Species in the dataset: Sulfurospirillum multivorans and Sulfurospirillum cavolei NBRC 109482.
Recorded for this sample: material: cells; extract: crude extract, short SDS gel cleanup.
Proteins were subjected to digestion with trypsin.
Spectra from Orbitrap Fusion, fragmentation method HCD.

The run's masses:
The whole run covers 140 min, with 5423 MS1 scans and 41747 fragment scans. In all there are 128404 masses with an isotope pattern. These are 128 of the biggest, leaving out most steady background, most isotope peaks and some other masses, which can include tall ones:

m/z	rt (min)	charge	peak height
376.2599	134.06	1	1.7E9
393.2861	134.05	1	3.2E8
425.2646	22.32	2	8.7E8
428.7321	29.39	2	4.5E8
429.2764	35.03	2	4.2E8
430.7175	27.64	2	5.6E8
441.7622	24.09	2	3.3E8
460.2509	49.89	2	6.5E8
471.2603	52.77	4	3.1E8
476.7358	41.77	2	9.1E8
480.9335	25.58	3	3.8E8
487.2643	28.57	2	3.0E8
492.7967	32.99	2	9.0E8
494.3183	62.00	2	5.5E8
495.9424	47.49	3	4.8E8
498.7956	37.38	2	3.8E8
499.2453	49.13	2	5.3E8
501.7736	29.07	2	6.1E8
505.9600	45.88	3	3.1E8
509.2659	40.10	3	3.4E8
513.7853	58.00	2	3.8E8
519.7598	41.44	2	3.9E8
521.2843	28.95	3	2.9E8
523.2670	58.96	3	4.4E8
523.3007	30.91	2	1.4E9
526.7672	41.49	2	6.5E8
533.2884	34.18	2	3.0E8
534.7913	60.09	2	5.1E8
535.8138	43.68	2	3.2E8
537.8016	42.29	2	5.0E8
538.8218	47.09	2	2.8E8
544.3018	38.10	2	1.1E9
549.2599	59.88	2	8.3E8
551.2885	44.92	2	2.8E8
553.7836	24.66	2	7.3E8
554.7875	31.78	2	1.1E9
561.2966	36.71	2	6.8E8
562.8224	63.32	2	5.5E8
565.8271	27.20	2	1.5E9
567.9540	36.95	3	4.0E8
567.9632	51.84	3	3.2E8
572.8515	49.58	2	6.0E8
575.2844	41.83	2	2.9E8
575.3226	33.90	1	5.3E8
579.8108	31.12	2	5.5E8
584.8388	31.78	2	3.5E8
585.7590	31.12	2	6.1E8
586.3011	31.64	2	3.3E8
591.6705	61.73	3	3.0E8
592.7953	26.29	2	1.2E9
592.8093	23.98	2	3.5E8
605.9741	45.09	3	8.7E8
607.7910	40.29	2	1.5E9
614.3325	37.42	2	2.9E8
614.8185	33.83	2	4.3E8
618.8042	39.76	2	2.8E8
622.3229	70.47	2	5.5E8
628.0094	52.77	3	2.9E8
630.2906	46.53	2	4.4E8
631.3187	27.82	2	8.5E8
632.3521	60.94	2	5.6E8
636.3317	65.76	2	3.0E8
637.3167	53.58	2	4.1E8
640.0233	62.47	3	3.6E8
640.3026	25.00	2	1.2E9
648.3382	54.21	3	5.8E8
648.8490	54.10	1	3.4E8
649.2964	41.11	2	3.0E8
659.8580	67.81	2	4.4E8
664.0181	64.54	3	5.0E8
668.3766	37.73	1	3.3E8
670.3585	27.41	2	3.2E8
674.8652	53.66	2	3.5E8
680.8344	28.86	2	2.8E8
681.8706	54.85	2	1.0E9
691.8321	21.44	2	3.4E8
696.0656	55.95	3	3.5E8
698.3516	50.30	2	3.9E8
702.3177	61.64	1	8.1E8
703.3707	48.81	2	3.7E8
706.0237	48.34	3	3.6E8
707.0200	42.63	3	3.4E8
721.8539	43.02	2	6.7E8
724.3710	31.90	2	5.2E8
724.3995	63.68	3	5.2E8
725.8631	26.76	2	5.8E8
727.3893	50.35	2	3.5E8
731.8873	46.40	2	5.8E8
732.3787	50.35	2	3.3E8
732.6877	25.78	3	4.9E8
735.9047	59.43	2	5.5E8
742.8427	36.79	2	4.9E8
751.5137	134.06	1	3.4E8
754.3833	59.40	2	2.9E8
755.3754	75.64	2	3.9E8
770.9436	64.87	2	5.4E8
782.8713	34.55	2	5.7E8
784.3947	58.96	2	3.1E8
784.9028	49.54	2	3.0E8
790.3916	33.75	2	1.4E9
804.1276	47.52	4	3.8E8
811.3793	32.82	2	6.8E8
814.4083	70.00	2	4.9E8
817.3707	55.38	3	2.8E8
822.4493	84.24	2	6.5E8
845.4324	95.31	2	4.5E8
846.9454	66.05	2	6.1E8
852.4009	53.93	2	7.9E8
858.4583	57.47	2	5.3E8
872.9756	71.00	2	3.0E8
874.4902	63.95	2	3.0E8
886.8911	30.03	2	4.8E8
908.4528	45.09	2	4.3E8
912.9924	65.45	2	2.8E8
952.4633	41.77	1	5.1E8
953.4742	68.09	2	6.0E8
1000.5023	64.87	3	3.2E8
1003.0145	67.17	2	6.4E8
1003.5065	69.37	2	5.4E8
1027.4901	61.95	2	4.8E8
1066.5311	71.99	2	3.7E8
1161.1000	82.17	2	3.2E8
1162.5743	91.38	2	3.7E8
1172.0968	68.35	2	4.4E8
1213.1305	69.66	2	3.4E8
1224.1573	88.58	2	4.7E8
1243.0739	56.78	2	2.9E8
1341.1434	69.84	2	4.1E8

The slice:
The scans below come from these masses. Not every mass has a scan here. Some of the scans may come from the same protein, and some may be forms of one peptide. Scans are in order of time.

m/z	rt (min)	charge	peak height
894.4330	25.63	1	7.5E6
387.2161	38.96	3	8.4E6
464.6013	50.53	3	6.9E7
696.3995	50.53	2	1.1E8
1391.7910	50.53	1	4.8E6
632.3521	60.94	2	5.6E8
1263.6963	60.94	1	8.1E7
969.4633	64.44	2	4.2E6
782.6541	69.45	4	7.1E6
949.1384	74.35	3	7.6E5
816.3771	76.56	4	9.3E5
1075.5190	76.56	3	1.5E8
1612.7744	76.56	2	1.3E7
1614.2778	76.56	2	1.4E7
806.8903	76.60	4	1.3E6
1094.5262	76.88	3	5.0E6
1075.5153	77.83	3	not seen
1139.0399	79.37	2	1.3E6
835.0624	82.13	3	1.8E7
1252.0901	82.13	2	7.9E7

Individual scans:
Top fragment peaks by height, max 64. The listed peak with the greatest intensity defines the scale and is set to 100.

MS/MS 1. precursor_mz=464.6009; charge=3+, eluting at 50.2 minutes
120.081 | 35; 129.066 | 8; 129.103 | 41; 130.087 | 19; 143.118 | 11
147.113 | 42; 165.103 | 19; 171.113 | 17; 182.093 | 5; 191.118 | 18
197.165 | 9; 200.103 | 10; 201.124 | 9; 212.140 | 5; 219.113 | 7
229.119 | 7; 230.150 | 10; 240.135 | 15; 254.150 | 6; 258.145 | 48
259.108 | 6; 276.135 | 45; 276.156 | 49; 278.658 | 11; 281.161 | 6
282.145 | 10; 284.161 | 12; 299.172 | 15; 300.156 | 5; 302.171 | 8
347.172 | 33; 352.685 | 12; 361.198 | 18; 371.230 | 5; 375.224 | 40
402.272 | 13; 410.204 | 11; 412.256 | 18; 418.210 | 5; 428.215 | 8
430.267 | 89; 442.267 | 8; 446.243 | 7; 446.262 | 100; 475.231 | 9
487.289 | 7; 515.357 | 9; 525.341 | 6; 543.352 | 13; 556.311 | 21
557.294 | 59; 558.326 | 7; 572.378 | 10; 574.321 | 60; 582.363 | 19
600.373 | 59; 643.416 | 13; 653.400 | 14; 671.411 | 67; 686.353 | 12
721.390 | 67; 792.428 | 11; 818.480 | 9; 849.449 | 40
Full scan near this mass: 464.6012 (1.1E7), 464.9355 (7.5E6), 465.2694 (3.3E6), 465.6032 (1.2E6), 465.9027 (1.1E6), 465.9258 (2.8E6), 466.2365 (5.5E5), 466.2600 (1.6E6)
Peptide: KTSLLGAFQAVEK
Posterior probability: 0.99
Lower-ranked matches: none
From: Periplasmic component of nickel/cobalt ECF transporter, NikK (SMUL_1631, A0AA86AMC1)
Assigned peaks: y4 (446.262), b4 (430.267), b7 (671.411), y6 (721.390), y5 (574.321), y5-17 (557.294), b6 (600.373), y2 (276.156), y2-18 (258.145), int. FQ (276.135), y1 (147.113), y1-18 (129.103), y8 (849.449), y3 (375.224), Imm-F (120.081), int. AFQ (347.172), y5-18 (556.311), b6-18 (582.363), y1-17 (130.087), b4-18 (412.256), int. AF-28 (191.118), y6^2+ (361.198), int. LG (171.113), b3-18 (299.172), b7-18 (653.400), b5 (543.352), a7 (643.416), a4 (402.272), y6-17^2+ (352.685), int. TSL-18 (284.161), y5-18^2+ (278.658), int. LG-28 (143.118), y7 (792.428), b2 (230.150), a6 (572.378), int. QA (200.103), b8 (818.480), a5 (515.357), int. SL (201.124), int. QAVE (428.215), int. GA (129.066), int. TSL (302.171), int. FQAV (446.243), int. VE (229.119), int. AF (219.113), b5-18 (525.341), b3-17 (300.156), int. SLLG (371.230), int. AFQA (418.210), b2-18 (212.140)

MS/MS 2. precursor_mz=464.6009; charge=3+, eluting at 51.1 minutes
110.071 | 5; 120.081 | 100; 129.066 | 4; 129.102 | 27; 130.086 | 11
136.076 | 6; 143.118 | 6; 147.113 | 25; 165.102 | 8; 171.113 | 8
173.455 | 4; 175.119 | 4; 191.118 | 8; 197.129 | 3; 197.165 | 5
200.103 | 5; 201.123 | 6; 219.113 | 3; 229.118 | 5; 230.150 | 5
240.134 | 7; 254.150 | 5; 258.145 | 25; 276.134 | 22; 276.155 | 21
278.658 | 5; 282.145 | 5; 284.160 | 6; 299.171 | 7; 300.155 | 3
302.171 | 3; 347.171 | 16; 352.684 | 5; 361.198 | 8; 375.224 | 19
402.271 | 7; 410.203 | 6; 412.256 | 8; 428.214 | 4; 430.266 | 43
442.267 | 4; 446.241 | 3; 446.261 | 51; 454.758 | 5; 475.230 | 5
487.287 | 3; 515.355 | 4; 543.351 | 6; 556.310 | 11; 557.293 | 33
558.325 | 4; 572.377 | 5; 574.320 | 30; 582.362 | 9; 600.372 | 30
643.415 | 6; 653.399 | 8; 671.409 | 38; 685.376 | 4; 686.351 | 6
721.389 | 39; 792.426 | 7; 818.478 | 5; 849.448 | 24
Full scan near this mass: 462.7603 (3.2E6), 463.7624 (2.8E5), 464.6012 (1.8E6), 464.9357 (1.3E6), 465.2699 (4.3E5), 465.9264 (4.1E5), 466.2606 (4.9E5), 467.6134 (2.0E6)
The same precursor as scan 1. Shared peaks include scan 1's y2, y3, y4, y5, y6, y6^2+, y7 and y8.
Peptide: KTSLLGAFQAVEK
Posterior probability: 0.99
Lower-ranked matches: none
From: Periplasmic component of nickel/cobalt ECF transporter, NikK (SMUL_1631, A0AA86AMC1)
Assigned peaks: Imm-F (120.081), y4 (446.261), b4 (430.266), y6 (721.389), b7 (671.409), y5-17 (557.293), b6 (600.372), y5 (574.320), y1-18 (129.102), y2-18 (258.145), y1 (147.113), y8 (849.448), int. FQ (276.134), y2 (276.155), y3 (375.224), int. AFQ (347.171), y1-17 (130.086), y5-18 (556.310), b6-18 (582.362), int. AF-28 (191.118), b4-18 (412.256), int. LG (171.113), y6^2+ (361.198), b7-18 (653.399), b3-18 (299.171), y7 (792.426), a4 (402.271), a7 (643.415), b5 (543.351), int. SL (201.123), int. TSL-18 (284.160), int. LG-28 (143.118), a6 (572.377), b8 (818.478), y5-18^2+ (278.658), int. QA (200.103), y6-17^2+ (352.684), int. VE (229.118), b2 (230.150), a5 (515.355), int. QAVE (428.214), int. GA (129.066), int. TSL (302.171), int. FQAV (446.241), int. AF (219.113), b3-17 (300.155)

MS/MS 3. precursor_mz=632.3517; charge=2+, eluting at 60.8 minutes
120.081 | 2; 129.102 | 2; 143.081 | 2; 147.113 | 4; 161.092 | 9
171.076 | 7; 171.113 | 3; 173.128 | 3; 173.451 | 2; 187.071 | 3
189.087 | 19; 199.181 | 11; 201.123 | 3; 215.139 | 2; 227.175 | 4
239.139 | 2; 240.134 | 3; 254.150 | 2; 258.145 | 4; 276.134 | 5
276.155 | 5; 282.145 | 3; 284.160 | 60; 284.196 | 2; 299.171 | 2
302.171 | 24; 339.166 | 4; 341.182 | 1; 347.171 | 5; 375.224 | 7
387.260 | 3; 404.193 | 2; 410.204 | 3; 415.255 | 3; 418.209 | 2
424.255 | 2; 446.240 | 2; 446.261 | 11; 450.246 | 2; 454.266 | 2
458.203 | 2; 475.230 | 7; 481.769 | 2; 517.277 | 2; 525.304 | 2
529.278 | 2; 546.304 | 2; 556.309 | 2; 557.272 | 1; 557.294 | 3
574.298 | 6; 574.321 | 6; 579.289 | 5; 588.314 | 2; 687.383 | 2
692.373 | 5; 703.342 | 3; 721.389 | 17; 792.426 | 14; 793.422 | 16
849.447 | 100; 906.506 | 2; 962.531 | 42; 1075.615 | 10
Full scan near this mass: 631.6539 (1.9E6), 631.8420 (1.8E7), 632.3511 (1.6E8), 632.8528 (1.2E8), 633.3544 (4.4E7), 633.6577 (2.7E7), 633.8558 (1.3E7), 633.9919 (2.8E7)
Compared with scan 1, this peptide measures about 128.09 Da lighter. Recurring here: scan 1's y1, y2, y3, y4, y5, y6, y7 and y8. Moved by the same mass: that scan's b4 to 302.171 (b3 here), b5 to 415.255 (b4 here).
Peptide: TSLLGAFQAVEK
Posterior probability: 0.99
Lower-ranked matches: none
From: Periplasmic component of nickel/cobalt ECF transporter, NikK (SMUL_1631, A0AA86AMC1)
Assigned peaks: y8 (849.447), b3-18 (284.160), y9 (962.531), b3 (302.171), b2 (189.087), y6 (721.389), y7 (792.426), int. LL-28 (199.181), y4 (446.261), y10 (1075.615), a2 (161.092), b2-18 (171.076), y3 (375.224), y5 (574.321), y2 (276.155), int. FQ (276.134), int. AFQ (347.171), y2-18 (258.145), int. LL (227.175), y1 (147.113), int. SL (201.123), b4 (415.255), a4 (387.260), int. SL-28 (173.128), int. LG (171.113), y5-17 (557.294), y9^2+ (481.769), int. FQAV (446.240), Imm-F (120.081), int. AFQA (418.209), y1-18 (129.102), int. LLG (284.196), int. GAFQ (404.193), b5-18 (454.266), int. QAV (299.171), b6-18 (525.304), y5-18 (556.309)
Another precursor seems to contribute: EGLGLTIEQFR/2 at m/z 631.84, with b2 (187.071), y3 (450.246), y4 (579.289), y5 (692.373), y6 (793.422), y7 (906.506)

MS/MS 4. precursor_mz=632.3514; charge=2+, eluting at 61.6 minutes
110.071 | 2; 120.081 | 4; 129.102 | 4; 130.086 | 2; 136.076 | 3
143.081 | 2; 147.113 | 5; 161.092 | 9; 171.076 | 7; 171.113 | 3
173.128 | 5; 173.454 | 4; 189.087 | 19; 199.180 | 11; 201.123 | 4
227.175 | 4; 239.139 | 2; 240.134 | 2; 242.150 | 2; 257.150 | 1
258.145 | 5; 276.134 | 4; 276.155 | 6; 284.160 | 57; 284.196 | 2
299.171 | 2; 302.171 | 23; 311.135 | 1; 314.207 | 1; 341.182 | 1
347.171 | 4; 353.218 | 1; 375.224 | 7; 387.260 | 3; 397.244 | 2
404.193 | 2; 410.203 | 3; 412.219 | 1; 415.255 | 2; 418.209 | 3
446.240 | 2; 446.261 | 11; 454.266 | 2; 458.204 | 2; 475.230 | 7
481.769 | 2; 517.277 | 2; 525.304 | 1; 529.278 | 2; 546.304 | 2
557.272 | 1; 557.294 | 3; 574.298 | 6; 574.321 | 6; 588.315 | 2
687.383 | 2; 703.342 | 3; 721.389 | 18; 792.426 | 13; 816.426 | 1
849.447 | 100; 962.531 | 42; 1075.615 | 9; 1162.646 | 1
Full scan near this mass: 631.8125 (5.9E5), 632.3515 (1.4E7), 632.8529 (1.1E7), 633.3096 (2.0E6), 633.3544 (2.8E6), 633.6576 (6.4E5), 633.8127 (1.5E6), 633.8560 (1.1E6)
Same precursor as scan 3. Recurring here: scan 3's y4, y5, y6, y7, y8, y9, y9^2+ and y10.
Peptide: TSLLGAFQAVEK
Posterior probability: 0.99
Lower-ranked matches: none
From: Periplasmic component of nickel/cobalt ECF transporter, NikK (SMUL_1631, A0AA86AMC1)
Assigned peaks: y8 (849.447), b3-18 (284.160), y9 (962.531), b3 (302.171), b2 (189.087), y6 (721.389), y7 (792.426), int. LL-28 (199.180), y4 (446.261), a2 (161.092), y10 (1075.615), b2-18 (171.076), y3 (375.224), y2 (276.155), y5 (574.321), y2-18 (258.145), int. SL-28 (173.128), y1 (147.113), int. AFQ (347.171), int. FQ (276.134), y1-18 (129.102), int. SL (201.123), int. LL (227.175), Imm-F (120.081), int. LG (171.113), a4 (387.260), int. AFQA (418.209), y5-17 (557.294), b4 (415.255), y9^2+ (481.769), int. FQAV (446.240), int. QAV (299.171), y1-17 (130.086), b5-18 (454.266), int. GAFQ (404.193), b4-18 (397.244), int. LLG (284.196), int. LGA (242.150), b6-18 (525.304), int. SLL (314.207), y11 (1162.646)

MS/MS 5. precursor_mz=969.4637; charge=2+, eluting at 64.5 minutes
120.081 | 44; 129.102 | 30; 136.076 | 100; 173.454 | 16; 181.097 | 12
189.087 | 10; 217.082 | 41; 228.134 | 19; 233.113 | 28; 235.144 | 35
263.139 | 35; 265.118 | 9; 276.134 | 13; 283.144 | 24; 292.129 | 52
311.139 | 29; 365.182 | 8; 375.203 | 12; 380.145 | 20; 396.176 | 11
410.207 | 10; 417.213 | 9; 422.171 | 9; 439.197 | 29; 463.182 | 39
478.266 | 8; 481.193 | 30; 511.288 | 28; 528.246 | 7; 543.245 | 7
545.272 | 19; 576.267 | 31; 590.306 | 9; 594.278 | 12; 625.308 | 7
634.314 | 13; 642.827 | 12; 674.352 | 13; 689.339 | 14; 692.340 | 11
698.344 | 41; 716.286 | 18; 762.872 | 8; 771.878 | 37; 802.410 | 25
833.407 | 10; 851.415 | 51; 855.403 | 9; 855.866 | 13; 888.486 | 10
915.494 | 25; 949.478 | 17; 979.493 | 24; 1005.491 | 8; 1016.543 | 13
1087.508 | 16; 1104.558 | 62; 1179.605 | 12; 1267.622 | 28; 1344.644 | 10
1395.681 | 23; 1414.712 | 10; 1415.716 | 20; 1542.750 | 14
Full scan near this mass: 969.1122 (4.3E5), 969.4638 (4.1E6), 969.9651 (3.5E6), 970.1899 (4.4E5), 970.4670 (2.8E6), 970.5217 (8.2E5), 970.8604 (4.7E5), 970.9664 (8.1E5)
Peptide: SEYTIKEPGVYQFYVD
Posterior probability: 0.99
Lower-ranked matches: none
From: Periplasmic component of nickel/cobalt ECF transporter, NikK (SMUL_1631, A0AA86AMC1)
Assigned peaks: Imm-Y (136.076), b10 (1104.558), int. YQ (292.129), b7 (851.415), Imm-F (120.081), b2 (217.082), b12^2+ (698.344), b4-18 (463.182), b13^2+ (771.878), int. VY-28 (235.144), int. VY (263.139), b5-18 (576.267), b4 (481.193), int. YQF (439.197), int. FY (311.139), b11 (1267.622), y2 (233.113), int. FY-28 (283.144), b12 (1395.681), b3 (380.145), int. PGVYQ (545.272), y9 (1087.508), b13 (1542.750), b12-18^2+ (689.339), int. QF (276.134), b11^2+ (634.314), b5 (594.278), int. PGVYQF (692.340), y3 (396.176), a2 (189.087), y11 (1344.644), int. FYV (410.207), b7-18 (833.407), int. YT (265.118), int. PGVY (417.213), b9 (1005.491), b13-18^2+ (762.872), y4 (543.245), b11-18^2+ (625.308)

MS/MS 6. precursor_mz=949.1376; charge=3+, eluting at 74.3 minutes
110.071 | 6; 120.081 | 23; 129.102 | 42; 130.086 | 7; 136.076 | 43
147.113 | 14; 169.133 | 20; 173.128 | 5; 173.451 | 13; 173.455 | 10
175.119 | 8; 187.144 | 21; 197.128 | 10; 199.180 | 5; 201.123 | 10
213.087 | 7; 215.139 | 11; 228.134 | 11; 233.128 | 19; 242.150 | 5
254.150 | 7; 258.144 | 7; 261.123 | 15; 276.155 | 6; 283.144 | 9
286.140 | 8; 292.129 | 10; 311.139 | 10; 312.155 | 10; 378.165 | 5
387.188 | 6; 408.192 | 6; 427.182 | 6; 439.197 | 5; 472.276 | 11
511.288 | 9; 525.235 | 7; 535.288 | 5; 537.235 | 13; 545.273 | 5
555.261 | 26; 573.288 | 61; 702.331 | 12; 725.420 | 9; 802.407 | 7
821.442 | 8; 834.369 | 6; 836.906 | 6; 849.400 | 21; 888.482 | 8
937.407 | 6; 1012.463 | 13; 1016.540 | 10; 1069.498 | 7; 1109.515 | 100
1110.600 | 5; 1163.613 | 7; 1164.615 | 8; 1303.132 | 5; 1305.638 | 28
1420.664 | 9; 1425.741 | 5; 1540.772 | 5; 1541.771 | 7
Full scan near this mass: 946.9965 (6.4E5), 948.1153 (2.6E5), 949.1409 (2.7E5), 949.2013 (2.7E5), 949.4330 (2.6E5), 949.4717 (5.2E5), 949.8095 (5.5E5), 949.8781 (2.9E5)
Peptide: TIKEPGVYQFYVDPVPYFEPAEEK
Posterior probability: 0.99
Lower-ranked matches: none
From: Periplasmic component of nickel/cobalt ECF transporter, NikK (SMUL_1631, A0AA86AMC1)
Assigned peaks: y9 (1109.515), y5 (573.288), Imm-Y (136.076), y1-18 (129.102), y11 (1305.638), y9^2+ (555.261), Imm-F (120.081), y7 (849.400), a2 (187.144), int. PY-28 (233.128), int. PY (261.123), y1 (147.113), int. PYFE (537.235), y8 (1012.463), y6 (702.331), b4 (472.276), b2 (215.139), int. FY (311.139), b9 (1016.540), int. VDP (312.155), int. YQ (292.129), b2-18 (197.128), int. FY-28 (283.144), y12 (1420.664), b7 (725.420), b10 13C (1164.615), b8 (888.482), y2-18 (258.144), b13 13C (1541.771), int. DP (213.087), int. PGV (254.150), y1-17 (130.086), int. FYVD (525.235), b10 (1163.613), y2 (276.155), int. EPAE (427.182), int. PYF (408.192), y3-18 (387.188), b13 (1540.772), b12 (1425.741), int. PGVYQ (545.273), int. YQF (439.197), int. YVD (378.165)

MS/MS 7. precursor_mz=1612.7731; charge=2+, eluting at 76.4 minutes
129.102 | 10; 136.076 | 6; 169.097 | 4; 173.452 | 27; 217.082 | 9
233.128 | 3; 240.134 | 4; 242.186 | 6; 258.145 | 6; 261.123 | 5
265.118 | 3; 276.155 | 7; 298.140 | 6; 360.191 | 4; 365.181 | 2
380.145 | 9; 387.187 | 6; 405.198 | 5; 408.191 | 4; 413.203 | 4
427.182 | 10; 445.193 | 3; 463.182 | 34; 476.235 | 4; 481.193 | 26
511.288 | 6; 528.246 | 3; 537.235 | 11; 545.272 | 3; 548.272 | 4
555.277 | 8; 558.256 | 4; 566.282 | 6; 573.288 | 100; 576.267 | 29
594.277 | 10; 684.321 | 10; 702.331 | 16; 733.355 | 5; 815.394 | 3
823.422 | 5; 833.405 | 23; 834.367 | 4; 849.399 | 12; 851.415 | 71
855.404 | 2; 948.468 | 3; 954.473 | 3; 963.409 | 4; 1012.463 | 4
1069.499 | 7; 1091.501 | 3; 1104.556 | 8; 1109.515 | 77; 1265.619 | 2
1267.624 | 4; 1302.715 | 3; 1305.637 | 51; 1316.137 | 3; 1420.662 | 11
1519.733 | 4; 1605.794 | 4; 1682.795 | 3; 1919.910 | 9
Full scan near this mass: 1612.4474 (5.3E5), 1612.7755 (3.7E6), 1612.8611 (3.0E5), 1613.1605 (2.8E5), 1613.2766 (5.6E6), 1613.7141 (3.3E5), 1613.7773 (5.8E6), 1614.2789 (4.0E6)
Against scan 6, this peptide measures about 379.14 Da heavier. The peaks in common include that scan's y2, y5, y6, y7, y8, y9, y11 and y12. Shifted by that mass: scan 6's b2 to 594.277 (b5 here), b4 to 851.415 (b7 here), b7 to 1104.556 (b10 here), b8 to 1267.624 (b11 here), b13 to 1919.910 (b16 here).
Peptide: SEYTIKEPGVYQFYVDPVPYFEPAEEK
Posterior probability: 0.99
Lower-ranked matches: none
From: Periplasmic component of nickel/cobalt ECF transporter, NikK (SMUL_1631, A0AA86AMC1)
Assigned peaks: y5 (573.288), y9 (1109.515), b7 (851.415), y11 (1305.637), b4-18 (463.182), b5-18 (576.267), b4 (481.193), b7-18 (833.405), y6 (702.331), y7 (849.399), y12 (1420.662), int. PYFE (537.235), y1-18 (129.102), y6-18 (684.321), int. EPAE (427.182), b5 (594.277), b16 (1919.910), b2 (217.082), b3 (380.145), y5-18 (555.277), b10 (1104.556), y2 (276.155), Imm-Y (136.076), int. IK (242.186), y2-18 (258.145), a5 (566.282), y3-18 (387.187), int. EPA (298.140), int. PY (261.123), y3 (405.198), a7 (823.422), int. PVPYFE (733.355), int. PYF (408.191), int. VPY (360.191), y4 (476.235), y8 (1012.463), int. PA (169.097), b11 (1267.624), y13 (1519.733), y22^2+ (1316.137), y9-18 (1091.501), int. YT (265.118), int. PY-28 (233.128), y14 (1682.795), int. PGVYQ (545.272), b8 (948.468)

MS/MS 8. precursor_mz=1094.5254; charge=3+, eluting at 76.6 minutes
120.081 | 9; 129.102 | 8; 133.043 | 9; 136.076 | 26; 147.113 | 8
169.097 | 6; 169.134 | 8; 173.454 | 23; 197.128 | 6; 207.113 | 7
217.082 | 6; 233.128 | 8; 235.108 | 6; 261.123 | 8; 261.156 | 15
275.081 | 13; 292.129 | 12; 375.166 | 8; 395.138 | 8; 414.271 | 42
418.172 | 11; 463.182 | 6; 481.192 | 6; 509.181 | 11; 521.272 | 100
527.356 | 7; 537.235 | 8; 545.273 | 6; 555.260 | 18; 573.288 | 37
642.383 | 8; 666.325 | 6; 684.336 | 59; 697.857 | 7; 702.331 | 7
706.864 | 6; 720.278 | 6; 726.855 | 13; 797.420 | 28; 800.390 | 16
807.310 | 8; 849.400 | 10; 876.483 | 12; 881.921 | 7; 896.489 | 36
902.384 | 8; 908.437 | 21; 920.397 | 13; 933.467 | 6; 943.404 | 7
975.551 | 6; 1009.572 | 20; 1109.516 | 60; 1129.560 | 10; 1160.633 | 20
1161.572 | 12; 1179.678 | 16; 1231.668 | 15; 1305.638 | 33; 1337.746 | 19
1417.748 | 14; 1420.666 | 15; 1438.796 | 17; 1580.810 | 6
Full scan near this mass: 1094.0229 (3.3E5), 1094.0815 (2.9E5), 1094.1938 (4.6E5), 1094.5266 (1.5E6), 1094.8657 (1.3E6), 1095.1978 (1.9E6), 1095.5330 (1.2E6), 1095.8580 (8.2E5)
Relative to scan 7, the neutral mass is about 57.02 Da heavier. Shared peaks include scan 7's b2, b4, y5, y6, y7, y9, y11 and y12. Moved by the same mass: that scan's b7 to 908.437, b10 to 1161.572.
Peptide: SEYTIK[Carbamidomethyl]EPGVYQFYVDPVPYFEPAEEK
Posterior probability: 0.65
Lower-ranked matches: SEYTIKE[Carbamidomethyl]PGVYQFYVDPVPYFEPAEEK (0.05)
The peaks do not settle the modification site.
From: Periplasmic component of nickel/cobalt ECF transporter, NikK (SMUL_1631, A0AA86AMC1), if the peptide is right
Assigned peaks (best match): y9 (1109.516), y5 (573.288), y11 (1305.638), Imm-Y (136.076), b7 (908.437), y9^2+ (555.260), b13^2+ (800.390), y12 (1420.666), b12^2+ (726.855), b10 (1161.572), y7 (849.400), Imm-F (120.081), y1-18 (129.102), y1 (147.113), int. PYFE (537.235), y6 (702.331), b14^2+ (881.921), b4 (481.192), b2 (217.082), int. PGVYQ (545.273), b4-18 (463.182)

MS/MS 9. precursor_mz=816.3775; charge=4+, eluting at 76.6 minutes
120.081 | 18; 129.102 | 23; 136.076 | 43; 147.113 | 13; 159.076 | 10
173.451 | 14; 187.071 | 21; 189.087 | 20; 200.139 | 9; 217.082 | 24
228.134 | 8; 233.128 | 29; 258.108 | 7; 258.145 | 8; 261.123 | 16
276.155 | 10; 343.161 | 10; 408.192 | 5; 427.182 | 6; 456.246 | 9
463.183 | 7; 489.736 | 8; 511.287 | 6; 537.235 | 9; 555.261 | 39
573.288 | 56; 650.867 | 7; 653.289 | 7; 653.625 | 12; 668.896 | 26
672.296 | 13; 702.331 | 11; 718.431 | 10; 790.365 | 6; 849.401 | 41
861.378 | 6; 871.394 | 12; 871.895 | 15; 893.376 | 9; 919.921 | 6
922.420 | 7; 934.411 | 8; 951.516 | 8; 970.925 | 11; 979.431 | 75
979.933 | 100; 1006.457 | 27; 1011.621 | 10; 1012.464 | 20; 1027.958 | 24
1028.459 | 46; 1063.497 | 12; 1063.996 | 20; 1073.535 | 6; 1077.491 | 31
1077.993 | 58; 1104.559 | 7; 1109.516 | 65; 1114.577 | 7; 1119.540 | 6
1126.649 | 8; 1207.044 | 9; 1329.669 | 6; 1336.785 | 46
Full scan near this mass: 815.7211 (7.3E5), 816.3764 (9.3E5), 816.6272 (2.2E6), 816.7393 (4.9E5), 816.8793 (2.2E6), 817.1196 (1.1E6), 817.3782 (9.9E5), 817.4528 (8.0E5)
Peptide: SEYTIKEPGVYQFYVDPVPYFEPAEEK with a calcium ion in place of two protons (+37.947 Da); the site is not settled
Posterior probability: 0.40
Lower-ranked matches: none
From: Periplasmic component of nickel/cobalt ECF transporter, NikK (SMUL_1631, A0AA86AMC1), if the peptide is right
Assigned peaks: b16^2+ 13C (979.933), b16^2+ (979.431), y9 (1109.516), b18^2+ 13C (1077.993), y5 (573.288), b17^2+ 13C (1028.459), Imm-Y (136.076), y7 (849.401), y9^2+ (555.261), b18^2+ (1077.491), int. PY-28 (233.128), b17^2+ (1027.958), b2 (217.082), y1-18 (129.102), y8 (1012.464), a2 (189.087), Imm-F (120.081), int. PY (261.123), y1 (147.113), b16-17^2+ (970.925), y6 (702.331), y2 (276.155), int. PYFE (537.235), y2-18 (258.145), y15^2+ (934.411), b10 (1104.559), b4-18 (463.183), int. EPAE (427.182), int. PYF (408.192)

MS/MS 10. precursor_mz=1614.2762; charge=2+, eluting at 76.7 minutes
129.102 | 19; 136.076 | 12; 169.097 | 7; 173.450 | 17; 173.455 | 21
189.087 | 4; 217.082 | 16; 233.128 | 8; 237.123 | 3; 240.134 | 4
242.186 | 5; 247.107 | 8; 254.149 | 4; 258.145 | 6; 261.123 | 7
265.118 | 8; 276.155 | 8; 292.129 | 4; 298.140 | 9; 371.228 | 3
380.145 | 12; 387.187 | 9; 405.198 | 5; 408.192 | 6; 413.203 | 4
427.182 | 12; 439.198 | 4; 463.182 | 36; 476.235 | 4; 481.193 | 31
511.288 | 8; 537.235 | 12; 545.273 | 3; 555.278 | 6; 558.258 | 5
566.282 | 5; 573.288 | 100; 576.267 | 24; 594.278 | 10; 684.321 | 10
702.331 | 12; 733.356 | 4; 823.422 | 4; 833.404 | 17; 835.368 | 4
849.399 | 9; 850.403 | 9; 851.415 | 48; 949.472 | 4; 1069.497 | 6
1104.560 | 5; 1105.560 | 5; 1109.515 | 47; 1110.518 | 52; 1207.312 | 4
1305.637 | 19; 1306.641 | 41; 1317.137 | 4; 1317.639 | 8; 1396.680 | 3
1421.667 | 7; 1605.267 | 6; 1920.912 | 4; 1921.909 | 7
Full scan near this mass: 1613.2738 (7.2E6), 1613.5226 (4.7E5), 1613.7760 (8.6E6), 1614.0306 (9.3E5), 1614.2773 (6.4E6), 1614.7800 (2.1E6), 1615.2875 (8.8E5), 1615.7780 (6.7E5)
Peptide: SEYTIKEPGVYQFYVDPVPYFEPAEEK selected as M+3
Posterior probability: 0.65
Lower-ranked matches: SEYTIKEPGVYQ[Deamidated]FYVDPVPYFEPAEEK selected as M+2 (0.30)
A deamidated peptide is hard to tell from a heavier isotope of the unmodified one.
From: Periplasmic component of nickel/cobalt ECF transporter, NikK (SMUL_1631, A0AA86AMC1)
Assigned peaks (best match): y5 (573.288), y9 13C (1110.518), b7 (851.415), y9 (1109.515), y11 13C (1306.641), b4-18 (463.182), b4 (481.193), b5-18 (576.267), y1-18 (129.102), y11 (1305.637), b7-18 (833.404), b2 (217.082), int. PYFE (537.235), b3 (380.145), Imm-Y (136.076), int. EPAE (427.182), y6 (702.331), y6-18 (684.321), b5 (594.278), int. EPA (298.140), y3-18 (387.187), y7 13C (850.403), y7 (849.399), int. YT (265.118), int. PY-28 (233.128), y2 (276.155), int. YT-18 (247.107), int. PY (261.123), int. PA (169.097), y2-18 (258.145), int. PYF (408.192), y5-18 (555.278), int. IK (242.186), b10 13C (1105.560), a5 (566.282), y3 (405.198), b10 (1104.560), int. YQF (439.198), a2 (189.087), int. PGV (254.149), a7 (823.422), int. PVPYFE (733.356), y4 (476.235), int. YQ (292.129), int. IKE (371.228), int. PGVYQ (545.273), int. YT-28 (237.123)

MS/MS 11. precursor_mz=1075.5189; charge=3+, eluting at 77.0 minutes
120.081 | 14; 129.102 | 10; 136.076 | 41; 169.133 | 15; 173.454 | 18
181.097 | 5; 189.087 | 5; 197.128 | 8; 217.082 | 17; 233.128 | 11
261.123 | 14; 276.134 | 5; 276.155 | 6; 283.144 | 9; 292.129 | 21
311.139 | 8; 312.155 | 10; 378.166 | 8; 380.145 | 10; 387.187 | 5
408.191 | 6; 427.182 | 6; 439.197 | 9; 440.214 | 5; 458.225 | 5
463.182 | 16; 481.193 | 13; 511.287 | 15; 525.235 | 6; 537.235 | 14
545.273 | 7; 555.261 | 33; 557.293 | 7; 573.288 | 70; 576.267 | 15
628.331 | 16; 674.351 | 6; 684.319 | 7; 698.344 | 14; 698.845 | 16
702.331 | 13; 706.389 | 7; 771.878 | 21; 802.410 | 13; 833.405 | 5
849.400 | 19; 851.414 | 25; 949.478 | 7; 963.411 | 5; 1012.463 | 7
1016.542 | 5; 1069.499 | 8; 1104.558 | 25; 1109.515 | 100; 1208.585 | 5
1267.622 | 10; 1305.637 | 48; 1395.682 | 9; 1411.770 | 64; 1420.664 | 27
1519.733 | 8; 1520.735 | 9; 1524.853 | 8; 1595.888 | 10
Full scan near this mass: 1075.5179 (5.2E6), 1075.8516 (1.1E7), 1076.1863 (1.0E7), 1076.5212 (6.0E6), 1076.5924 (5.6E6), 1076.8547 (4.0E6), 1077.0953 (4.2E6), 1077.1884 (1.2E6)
Same neutral mass as scan 7, at another charge. Recurring here: that scan's y5, y6, y7, y8, y9, y11, y12 and y13.
Peptide: SEYTIKEPGVYQFYVDPVPYFEPAEEK
Posterior probability: 0.99
Lower-ranked matches: none
From: Periplasmic component of nickel/cobalt ECF transporter, NikK (SMUL_1631, A0AA86AMC1)
Assigned peaks: y9 (1109.515), y5 (573.288), y11 (1305.637), Imm-Y (136.076), y9^2+ (555.261), y12 (1420.664), b10 (1104.558), b7 (851.414), int. YQ (292.129), b13^2+ (771.878), y7 (849.400), b2 (217.082), b4-18 (463.182), b12^2+ 13C (698.845), int. PV-28 (169.133), b5-18 (576.267), Imm-F (120.081), int. PYFE (537.235), int. PY (261.123), b12^2+ (698.344), b4 (481.193), y6 (702.331), int. PY-28 (233.128), int. VDP (312.155), b11 (1267.622), y1-18 (129.102), b3 (380.145), b12 (1395.682), int. YQF (439.197), int. FY-28 (283.144), y13 13C (1520.735), int. PV (197.128), int. FY (311.139), y13 (1519.733), int. YVD (378.166), int. PGVYQ (545.273), y6-18 (684.319), y8 (1012.463), int. EPAE (427.182), y2 (276.155), int. FYVD (525.235), int. PYF (408.191), y3-18 (387.187), a2 (189.087), b7-18 (833.405), int. QF (276.134), y4-18 (458.225), y10 (1208.585)

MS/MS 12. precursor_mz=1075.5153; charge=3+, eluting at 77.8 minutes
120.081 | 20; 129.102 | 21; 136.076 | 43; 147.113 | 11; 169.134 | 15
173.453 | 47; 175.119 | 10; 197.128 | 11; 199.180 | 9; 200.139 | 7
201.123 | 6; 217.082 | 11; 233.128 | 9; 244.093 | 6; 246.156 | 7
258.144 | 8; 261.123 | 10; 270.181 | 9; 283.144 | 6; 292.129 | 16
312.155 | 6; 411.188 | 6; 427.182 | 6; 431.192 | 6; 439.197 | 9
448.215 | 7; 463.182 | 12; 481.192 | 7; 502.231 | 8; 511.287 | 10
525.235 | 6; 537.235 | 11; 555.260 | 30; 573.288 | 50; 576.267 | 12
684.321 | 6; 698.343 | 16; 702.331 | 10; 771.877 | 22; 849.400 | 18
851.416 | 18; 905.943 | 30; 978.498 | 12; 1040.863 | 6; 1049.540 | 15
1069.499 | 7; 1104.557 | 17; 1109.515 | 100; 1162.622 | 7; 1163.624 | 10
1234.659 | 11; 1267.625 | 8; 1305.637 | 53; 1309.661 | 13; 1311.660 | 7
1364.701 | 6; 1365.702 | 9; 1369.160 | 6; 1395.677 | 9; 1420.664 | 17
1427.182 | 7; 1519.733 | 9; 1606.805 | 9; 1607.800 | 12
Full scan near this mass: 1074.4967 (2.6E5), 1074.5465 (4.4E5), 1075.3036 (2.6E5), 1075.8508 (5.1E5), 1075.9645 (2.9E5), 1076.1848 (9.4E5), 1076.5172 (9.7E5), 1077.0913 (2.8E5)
The same neutral mass as scan 7, at another charge. Recurring here: scan 7's b11, y5, y6, y7, y9, y11, y12 and y13.
Peptide: SEYTIKEPGVYQFYVDPVPYFEPAEEK
Posterior probability: 0.99
Lower-ranked matches: none
From: Periplasmic component of nickel/cobalt ECF transporter, NikK (SMUL_1631, A0AA86AMC1)
Assigned peaks: y9 (1109.515), y11 (1305.637), y5 (573.288), Imm-Y (136.076), y9^2+ (555.260), b13^2+ (771.877), y1-18 (129.102), Imm-F (120.081), y7 (849.400), b7 (851.416), b10 (1104.557), y12 (1420.664), b12^2+ (698.343), int. YQ (292.129), int. PV-28 (169.134), b5-18 (576.267), b4-18 (463.182), y1 (147.113), int. PYFE (537.235), b2 (217.082), int. PV (197.128), y6 (702.331), int. PY (261.123), y13 (1519.733), int. YQF (439.197), b12 (1395.677), int. PY-28 (233.128), b11 (1267.625), y2-18 (258.144), b4 (481.192), int. FYVD (525.235), y6-18 (684.321), int. EPAE (427.182), int. VDP (312.155)

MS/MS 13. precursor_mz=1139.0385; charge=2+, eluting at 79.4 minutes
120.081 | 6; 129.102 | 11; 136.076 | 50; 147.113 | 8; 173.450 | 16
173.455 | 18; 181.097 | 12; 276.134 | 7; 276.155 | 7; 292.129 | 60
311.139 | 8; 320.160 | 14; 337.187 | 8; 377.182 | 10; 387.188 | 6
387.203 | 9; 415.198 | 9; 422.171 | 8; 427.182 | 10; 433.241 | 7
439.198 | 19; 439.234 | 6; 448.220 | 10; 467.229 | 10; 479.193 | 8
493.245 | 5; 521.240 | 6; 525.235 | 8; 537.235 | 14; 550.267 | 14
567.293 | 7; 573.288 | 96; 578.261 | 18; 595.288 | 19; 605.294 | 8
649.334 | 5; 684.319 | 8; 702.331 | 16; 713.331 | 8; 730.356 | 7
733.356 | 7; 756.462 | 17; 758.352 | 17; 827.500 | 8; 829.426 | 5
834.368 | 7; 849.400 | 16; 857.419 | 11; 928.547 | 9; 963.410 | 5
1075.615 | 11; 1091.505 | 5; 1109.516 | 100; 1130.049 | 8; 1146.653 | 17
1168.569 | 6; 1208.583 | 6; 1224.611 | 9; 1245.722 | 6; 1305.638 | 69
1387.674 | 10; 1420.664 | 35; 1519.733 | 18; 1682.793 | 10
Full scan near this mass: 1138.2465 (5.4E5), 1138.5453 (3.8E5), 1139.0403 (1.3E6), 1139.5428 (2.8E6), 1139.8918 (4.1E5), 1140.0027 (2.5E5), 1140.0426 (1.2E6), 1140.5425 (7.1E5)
Relative to scan 6, this peptide measures about 568.33 Da lighter. Recurring here: that scan's y1, y2, y5, y6, y7, y9, y11 and y12. Shifted by that mass: scan 6's b8 to 320.160 (b3 here), b9 to 448.220 (b4 here), b10 to 595.288 (b5 here), b12 to 857.419 (b7 here).
Peptide: GVYQFYVDPVPYFEPAEEK
Posterior probability: 0.99
Lower-ranked matches: none
From: Periplasmic component of nickel/cobalt ECF transporter, NikK (SMUL_1631, A0AA86AMC1)
Assigned peaks: y9 (1109.516), y5 (573.288), y11 (1305.638), int. YQ (292.129), Imm-Y (136.076), y12 (1420.664), int. YQF (439.198), b5 (595.288), b5-17 (578.261), y13 (1519.733), b6 (758.352), y6 (702.331), y7 (849.400), b3 (320.160), int. PYFE (537.235), a2 (129.102), b7 (857.419), y14 (1682.793), b4 (448.220), int. EPAE (427.182), y6-18 (684.319), y1 (147.113), int. FY (311.139), int. FYVD (525.235), a5 (567.293), a6 (730.356), int. QF (276.134), int. PVPYFE (733.356), y2 (276.155), Imm-F (120.081), b10 (1168.569), y3-18 (387.188), y10 (1208.583), y9-18 (1091.505), a7 (829.426)

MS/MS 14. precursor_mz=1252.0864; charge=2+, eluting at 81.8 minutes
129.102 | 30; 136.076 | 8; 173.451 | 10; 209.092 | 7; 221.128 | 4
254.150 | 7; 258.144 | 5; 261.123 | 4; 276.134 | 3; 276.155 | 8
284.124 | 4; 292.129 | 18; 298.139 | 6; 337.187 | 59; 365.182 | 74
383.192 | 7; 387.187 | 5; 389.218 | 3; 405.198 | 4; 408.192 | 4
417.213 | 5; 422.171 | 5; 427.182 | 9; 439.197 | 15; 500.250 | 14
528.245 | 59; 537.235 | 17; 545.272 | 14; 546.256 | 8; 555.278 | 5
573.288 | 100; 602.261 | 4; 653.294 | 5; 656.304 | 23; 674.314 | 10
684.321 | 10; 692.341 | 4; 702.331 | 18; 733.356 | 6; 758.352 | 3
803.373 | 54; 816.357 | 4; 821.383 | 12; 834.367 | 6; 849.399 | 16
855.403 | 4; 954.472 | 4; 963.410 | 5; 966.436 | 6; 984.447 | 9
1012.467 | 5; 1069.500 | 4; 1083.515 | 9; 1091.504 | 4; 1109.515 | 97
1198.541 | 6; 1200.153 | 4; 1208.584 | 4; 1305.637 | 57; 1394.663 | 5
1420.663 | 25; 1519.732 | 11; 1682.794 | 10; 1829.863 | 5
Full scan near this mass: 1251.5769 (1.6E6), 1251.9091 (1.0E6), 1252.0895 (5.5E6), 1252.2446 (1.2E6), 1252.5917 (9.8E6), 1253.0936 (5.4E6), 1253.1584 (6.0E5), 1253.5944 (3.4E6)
Against scan 13, this peptide measures about 226.10 Da heavier. Recurring here: scan 13's y6, y7, y9, y10, y11, y12, y13 and y14. Moved by the same mass: that scan's b3 to 546.256 (b5 here), b4 to 674.314 (b6 here), b5 to 821.383 (b7 here), b6 to 984.447 (b8 here), b7 to 1083.515 (b9 here).
Peptide: EPGVYQFYVDPVPYFEPAEEK
Posterior probability: 0.99
Lower-ranked matches: none
From: Periplasmic component of nickel/cobalt ECF transporter, NikK (SMUL_1631, A0AA86AMC1)
Assigned peaks: y5 (573.288), y9 (1109.515), b4-18 (365.182), b5-18 (528.245), y11 (1305.637), b7-18 (803.373), y1-18 (129.102), y12 (1420.663), b6-18 (656.304), y6 (702.331), int. YQ (292.129), int. PYFE (537.235), y7 (849.399), int. YQF (439.197), int. PGVYQ (545.272), b7 (821.383), y13 (1519.732), y14 (1682.794), b6 (674.314), y6-18 (684.321), int. EPAE (427.182), b8 (984.447), b9 (1083.515), Imm-Y (136.076), b5 (546.256), y2 (276.155), int. PGV (254.150), b4 (383.192), b2-18 (209.092), b8-18 (966.436), int. EPA (298.139), b10 (1198.541), int. PVPYFE (733.356), y5-18 (555.278), y3-18 (387.187), int. PGVY (417.213), b12 (1394.663), y8 (1012.467), y15 (1829.863), y2-18 (258.144), int. PGVYQF (692.341), y9-18 (1091.504), y10 (1208.584), int. PY (261.123), int. PYF (408.192), b3 (284.124), y3 (405.198), int. YQFY (602.261), int. QF (276.134)

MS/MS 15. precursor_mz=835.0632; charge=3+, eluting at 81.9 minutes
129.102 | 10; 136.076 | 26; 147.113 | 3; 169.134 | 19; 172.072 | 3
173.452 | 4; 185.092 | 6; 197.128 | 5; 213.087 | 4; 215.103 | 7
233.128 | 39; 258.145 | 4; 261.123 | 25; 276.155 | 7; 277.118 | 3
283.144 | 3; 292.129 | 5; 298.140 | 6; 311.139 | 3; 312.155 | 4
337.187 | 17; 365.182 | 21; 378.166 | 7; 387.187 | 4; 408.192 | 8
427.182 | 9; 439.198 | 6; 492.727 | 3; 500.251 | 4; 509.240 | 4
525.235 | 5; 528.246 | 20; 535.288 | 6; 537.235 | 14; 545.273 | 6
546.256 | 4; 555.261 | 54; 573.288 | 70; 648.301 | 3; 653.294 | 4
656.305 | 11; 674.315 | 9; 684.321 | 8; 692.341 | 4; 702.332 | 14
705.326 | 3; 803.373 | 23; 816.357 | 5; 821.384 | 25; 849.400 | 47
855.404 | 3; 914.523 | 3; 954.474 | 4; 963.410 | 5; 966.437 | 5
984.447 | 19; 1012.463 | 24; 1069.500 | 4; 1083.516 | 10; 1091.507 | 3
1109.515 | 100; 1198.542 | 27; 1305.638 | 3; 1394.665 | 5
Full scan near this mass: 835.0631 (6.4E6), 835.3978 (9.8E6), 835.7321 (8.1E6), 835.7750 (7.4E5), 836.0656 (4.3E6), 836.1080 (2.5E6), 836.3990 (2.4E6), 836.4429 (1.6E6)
The same neutral mass as scan 14, in a different charge state and at about the same time. The peaks in common include that scan's b12, y2, y5, y6, y7, y8, y9 and y11.
Peptide: EPGVYQFYVDPVPYFEPAEEK
Posterior probability: 0.99
Lower-ranked matches: none
From: Periplasmic component of nickel/cobalt ECF transporter, NikK (SMUL_1631, A0AA86AMC1)
Assigned peaks: y9 (1109.515), y5 (573.288), y9^2+ (555.261), y7 (849.400), int. PY-28 (233.128), b10 (1198.542), Imm-Y (136.076), b7 (821.384), int. PY (261.123), y8 (1012.463), b7-18 (803.373), b4-18 (365.182), b5-18 (528.246), b8 (984.447), int. PV-28 (169.134), int. PYFE (537.235), y6 (702.332), b6-18 (656.305), b9 (1083.516), y1-18 (129.102), b6 (674.315), int. EPAE (427.182), int. PYF (408.192), y6-18 (684.321), int. VD (215.103), y2 (276.155), int. YVD (378.166), int. PGVYQ (545.273), int. EPA (298.140), int. DP-28 (185.092), int. YQF (439.198), int. PV (197.128), b8-18 (966.437), int. YQ (292.129), b12 (1394.665), int. FYVD (525.235), y2-18 (258.145), int. VDP (312.155), int. DP (213.087), int. PGVYQF (692.341), y3-18 (387.187), b5 (546.256), y1 (147.113), int. FY (311.139), y11 (1305.638), int. PYFEPA (705.326), int. FE (277.118), int. FY-28 (283.144), y9-18 (1091.507)

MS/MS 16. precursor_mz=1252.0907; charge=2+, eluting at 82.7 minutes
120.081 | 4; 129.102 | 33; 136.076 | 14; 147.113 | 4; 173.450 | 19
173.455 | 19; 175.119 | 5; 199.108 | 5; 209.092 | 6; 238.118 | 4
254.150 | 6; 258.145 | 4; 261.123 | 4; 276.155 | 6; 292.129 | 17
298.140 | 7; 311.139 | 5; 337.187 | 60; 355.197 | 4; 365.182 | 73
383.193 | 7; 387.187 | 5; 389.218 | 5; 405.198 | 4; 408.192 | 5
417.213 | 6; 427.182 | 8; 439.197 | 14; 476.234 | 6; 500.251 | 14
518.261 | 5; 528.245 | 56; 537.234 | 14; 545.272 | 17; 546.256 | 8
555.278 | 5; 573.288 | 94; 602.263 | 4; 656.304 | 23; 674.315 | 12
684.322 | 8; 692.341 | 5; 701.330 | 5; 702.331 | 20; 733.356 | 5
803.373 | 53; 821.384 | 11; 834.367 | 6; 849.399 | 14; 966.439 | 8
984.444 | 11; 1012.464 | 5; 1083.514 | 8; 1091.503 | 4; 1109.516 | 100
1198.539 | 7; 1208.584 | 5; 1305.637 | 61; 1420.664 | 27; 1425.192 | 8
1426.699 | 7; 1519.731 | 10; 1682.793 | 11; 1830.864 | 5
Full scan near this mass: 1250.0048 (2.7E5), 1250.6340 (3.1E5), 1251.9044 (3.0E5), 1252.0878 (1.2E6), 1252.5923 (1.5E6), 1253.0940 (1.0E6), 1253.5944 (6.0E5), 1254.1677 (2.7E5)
The same neutral mass as scan 15, at another charge. Recurring here: scan 15's y1, y2, y5, y6, y7, y8, y9 and y11.
Peptide: EPGVYQFYVDPVPYFEPAEEK
Posterior probability: 0.99
Lower-ranked matches: none
From: Periplasmic component of nickel/cobalt ECF transporter, NikK (SMUL_1631, A0AA86AMC1)
Assigned peaks: y9 (1109.516), y5 (573.288), b4-18 (365.182), y11 (1305.637), b5-18 (528.245), b7-18 (803.373), y1-18 (129.102), y12 (1420.664), b6-18 (656.304), y6 (702.331), int. PGVYQ (545.272), int. YQ (292.129), int. YQF (439.197), Imm-Y (136.076), int. PYFE (537.234), y7 (849.399), b6 (674.315), b7 (821.384), y14 (1682.793), b8 (984.444), y13 (1519.731), b9 (1083.514), y6-18 (684.322), int. EPAE (427.182), b8-18 (966.439), b5 (546.256), b10 (1198.539), int. EPA (298.140), b4 (383.193), int. PGV (254.150), int. PGVY (417.213), b2-18 (209.092), y2 (276.155), y4 (476.234), y8 (1012.464), int. PGVYQF (692.341), y5-18 (555.278), a5 (518.261), int. PVPYFE (733.356), int. FY (311.139), y3-18 (387.187), int. PYF (408.192), a2 (199.108), y10 (1208.584), y1 (147.113), int. PY (261.123), y2-18 (258.145), Imm-F (120.081), y3 (405.198), y9-18 (1091.503), a4 (355.197), int. YQFY (602.263)

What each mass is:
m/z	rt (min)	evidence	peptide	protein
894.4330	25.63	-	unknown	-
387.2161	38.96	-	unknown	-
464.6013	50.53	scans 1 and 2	KTSLLGAFQAVEK	Periplasmic component of nickel/cobalt ECF transporter, NikK (A0AA86AMC1)
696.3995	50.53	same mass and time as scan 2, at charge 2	KTSLLGAFQAVEK	Periplasmic component of nickel/cobalt ECF transporter, NikK (A0AA86AMC1)
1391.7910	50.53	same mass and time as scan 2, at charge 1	KTSLLGAFQAVEK	Periplasmic component of nickel/cobalt ECF transporter, NikK (A0AA86AMC1)
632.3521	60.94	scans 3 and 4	TSLLGAFQAVEK	Periplasmic component of nickel/cobalt ECF transporter, NikK (A0AA86AMC1)
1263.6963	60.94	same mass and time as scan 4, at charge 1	TSLLGAFQAVEK	Periplasmic component of nickel/cobalt ECF transporter, NikK (A0AA86AMC1)
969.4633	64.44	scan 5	SEYTIKEPGVYQFYVD	Periplasmic component of nickel/cobalt ECF transporter, NikK (A0AA86AMC1)
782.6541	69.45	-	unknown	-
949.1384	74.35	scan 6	TIKEPGVYQFYVDPVPYFEPAEEK	Periplasmic component of nickel/cobalt ECF transporter, NikK (A0AA86AMC1)
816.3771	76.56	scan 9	SEYTIKEPGVYQFYVDPVPYFEPAEEK, carrying a calcium ion in place of two protons (+37.947 Da) at an undetermined site (only a guess)	Periplasmic component of nickel/cobalt ECF transporter, NikK (A0AA86AMC1), if the peptide is right
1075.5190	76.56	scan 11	SEYTIKEPGVYQFYVDPVPYFEPAEEK	Periplasmic component of nickel/cobalt ECF transporter, NikK (A0AA86AMC1)
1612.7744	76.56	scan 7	SEYTIKEPGVYQFYVDPVPYFEPAEEK	Periplasmic component of nickel/cobalt ECF transporter, NikK (A0AA86AMC1)
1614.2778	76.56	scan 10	SEYTIKEPGVYQFYVDPVPYFEPAEEK selected as M+3 (uncertain)	Periplasmic component of nickel/cobalt ECF transporter, NikK (A0AA86AMC1)
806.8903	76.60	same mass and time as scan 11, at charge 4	SEYTIKEPGVYQFYVDPVPYFEPAEEK	Periplasmic component of nickel/cobalt ECF transporter, NikK (A0AA86AMC1)
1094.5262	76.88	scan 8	SEYTIK[Carbamidomethyl]EPGVYQFYVDPVPYFEPAEEK (uncertain)	Periplasmic component of nickel/cobalt ECF transporter, NikK (A0AA86AMC1), if the peptide is right
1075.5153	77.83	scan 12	SEYTIKEPGVYQFYVDPVPYFEPAEEK	Periplasmic component of nickel/cobalt ECF transporter, NikK (A0AA86AMC1)
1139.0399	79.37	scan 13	GVYQFYVDPVPYFEPAEEK	Periplasmic component of nickel/cobalt ECF transporter, NikK (A0AA86AMC1)
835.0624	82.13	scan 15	EPGVYQFYVDPVPYFEPAEEK	Periplasmic component of nickel/cobalt ECF transporter, NikK (A0AA86AMC1)
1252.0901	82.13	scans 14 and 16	EPGVYQFYVDPVPYFEPAEEK	Periplasmic component of nickel/cobalt ECF transporter, NikK (A0AA86AMC1)

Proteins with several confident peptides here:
- Scans 1, 2, 3, 4, 5, 6, 7, 10, 11, 12, 13, 14, 15 and 16: 7 peptides of Periplasmic component of nickel/cobalt ECF transporter, NikK (SMUL_1631, A0AA86AMC1). These scans cover residues 67-79 and 87-113 of its 248 residues. Scans 8 and 9 may belong here too.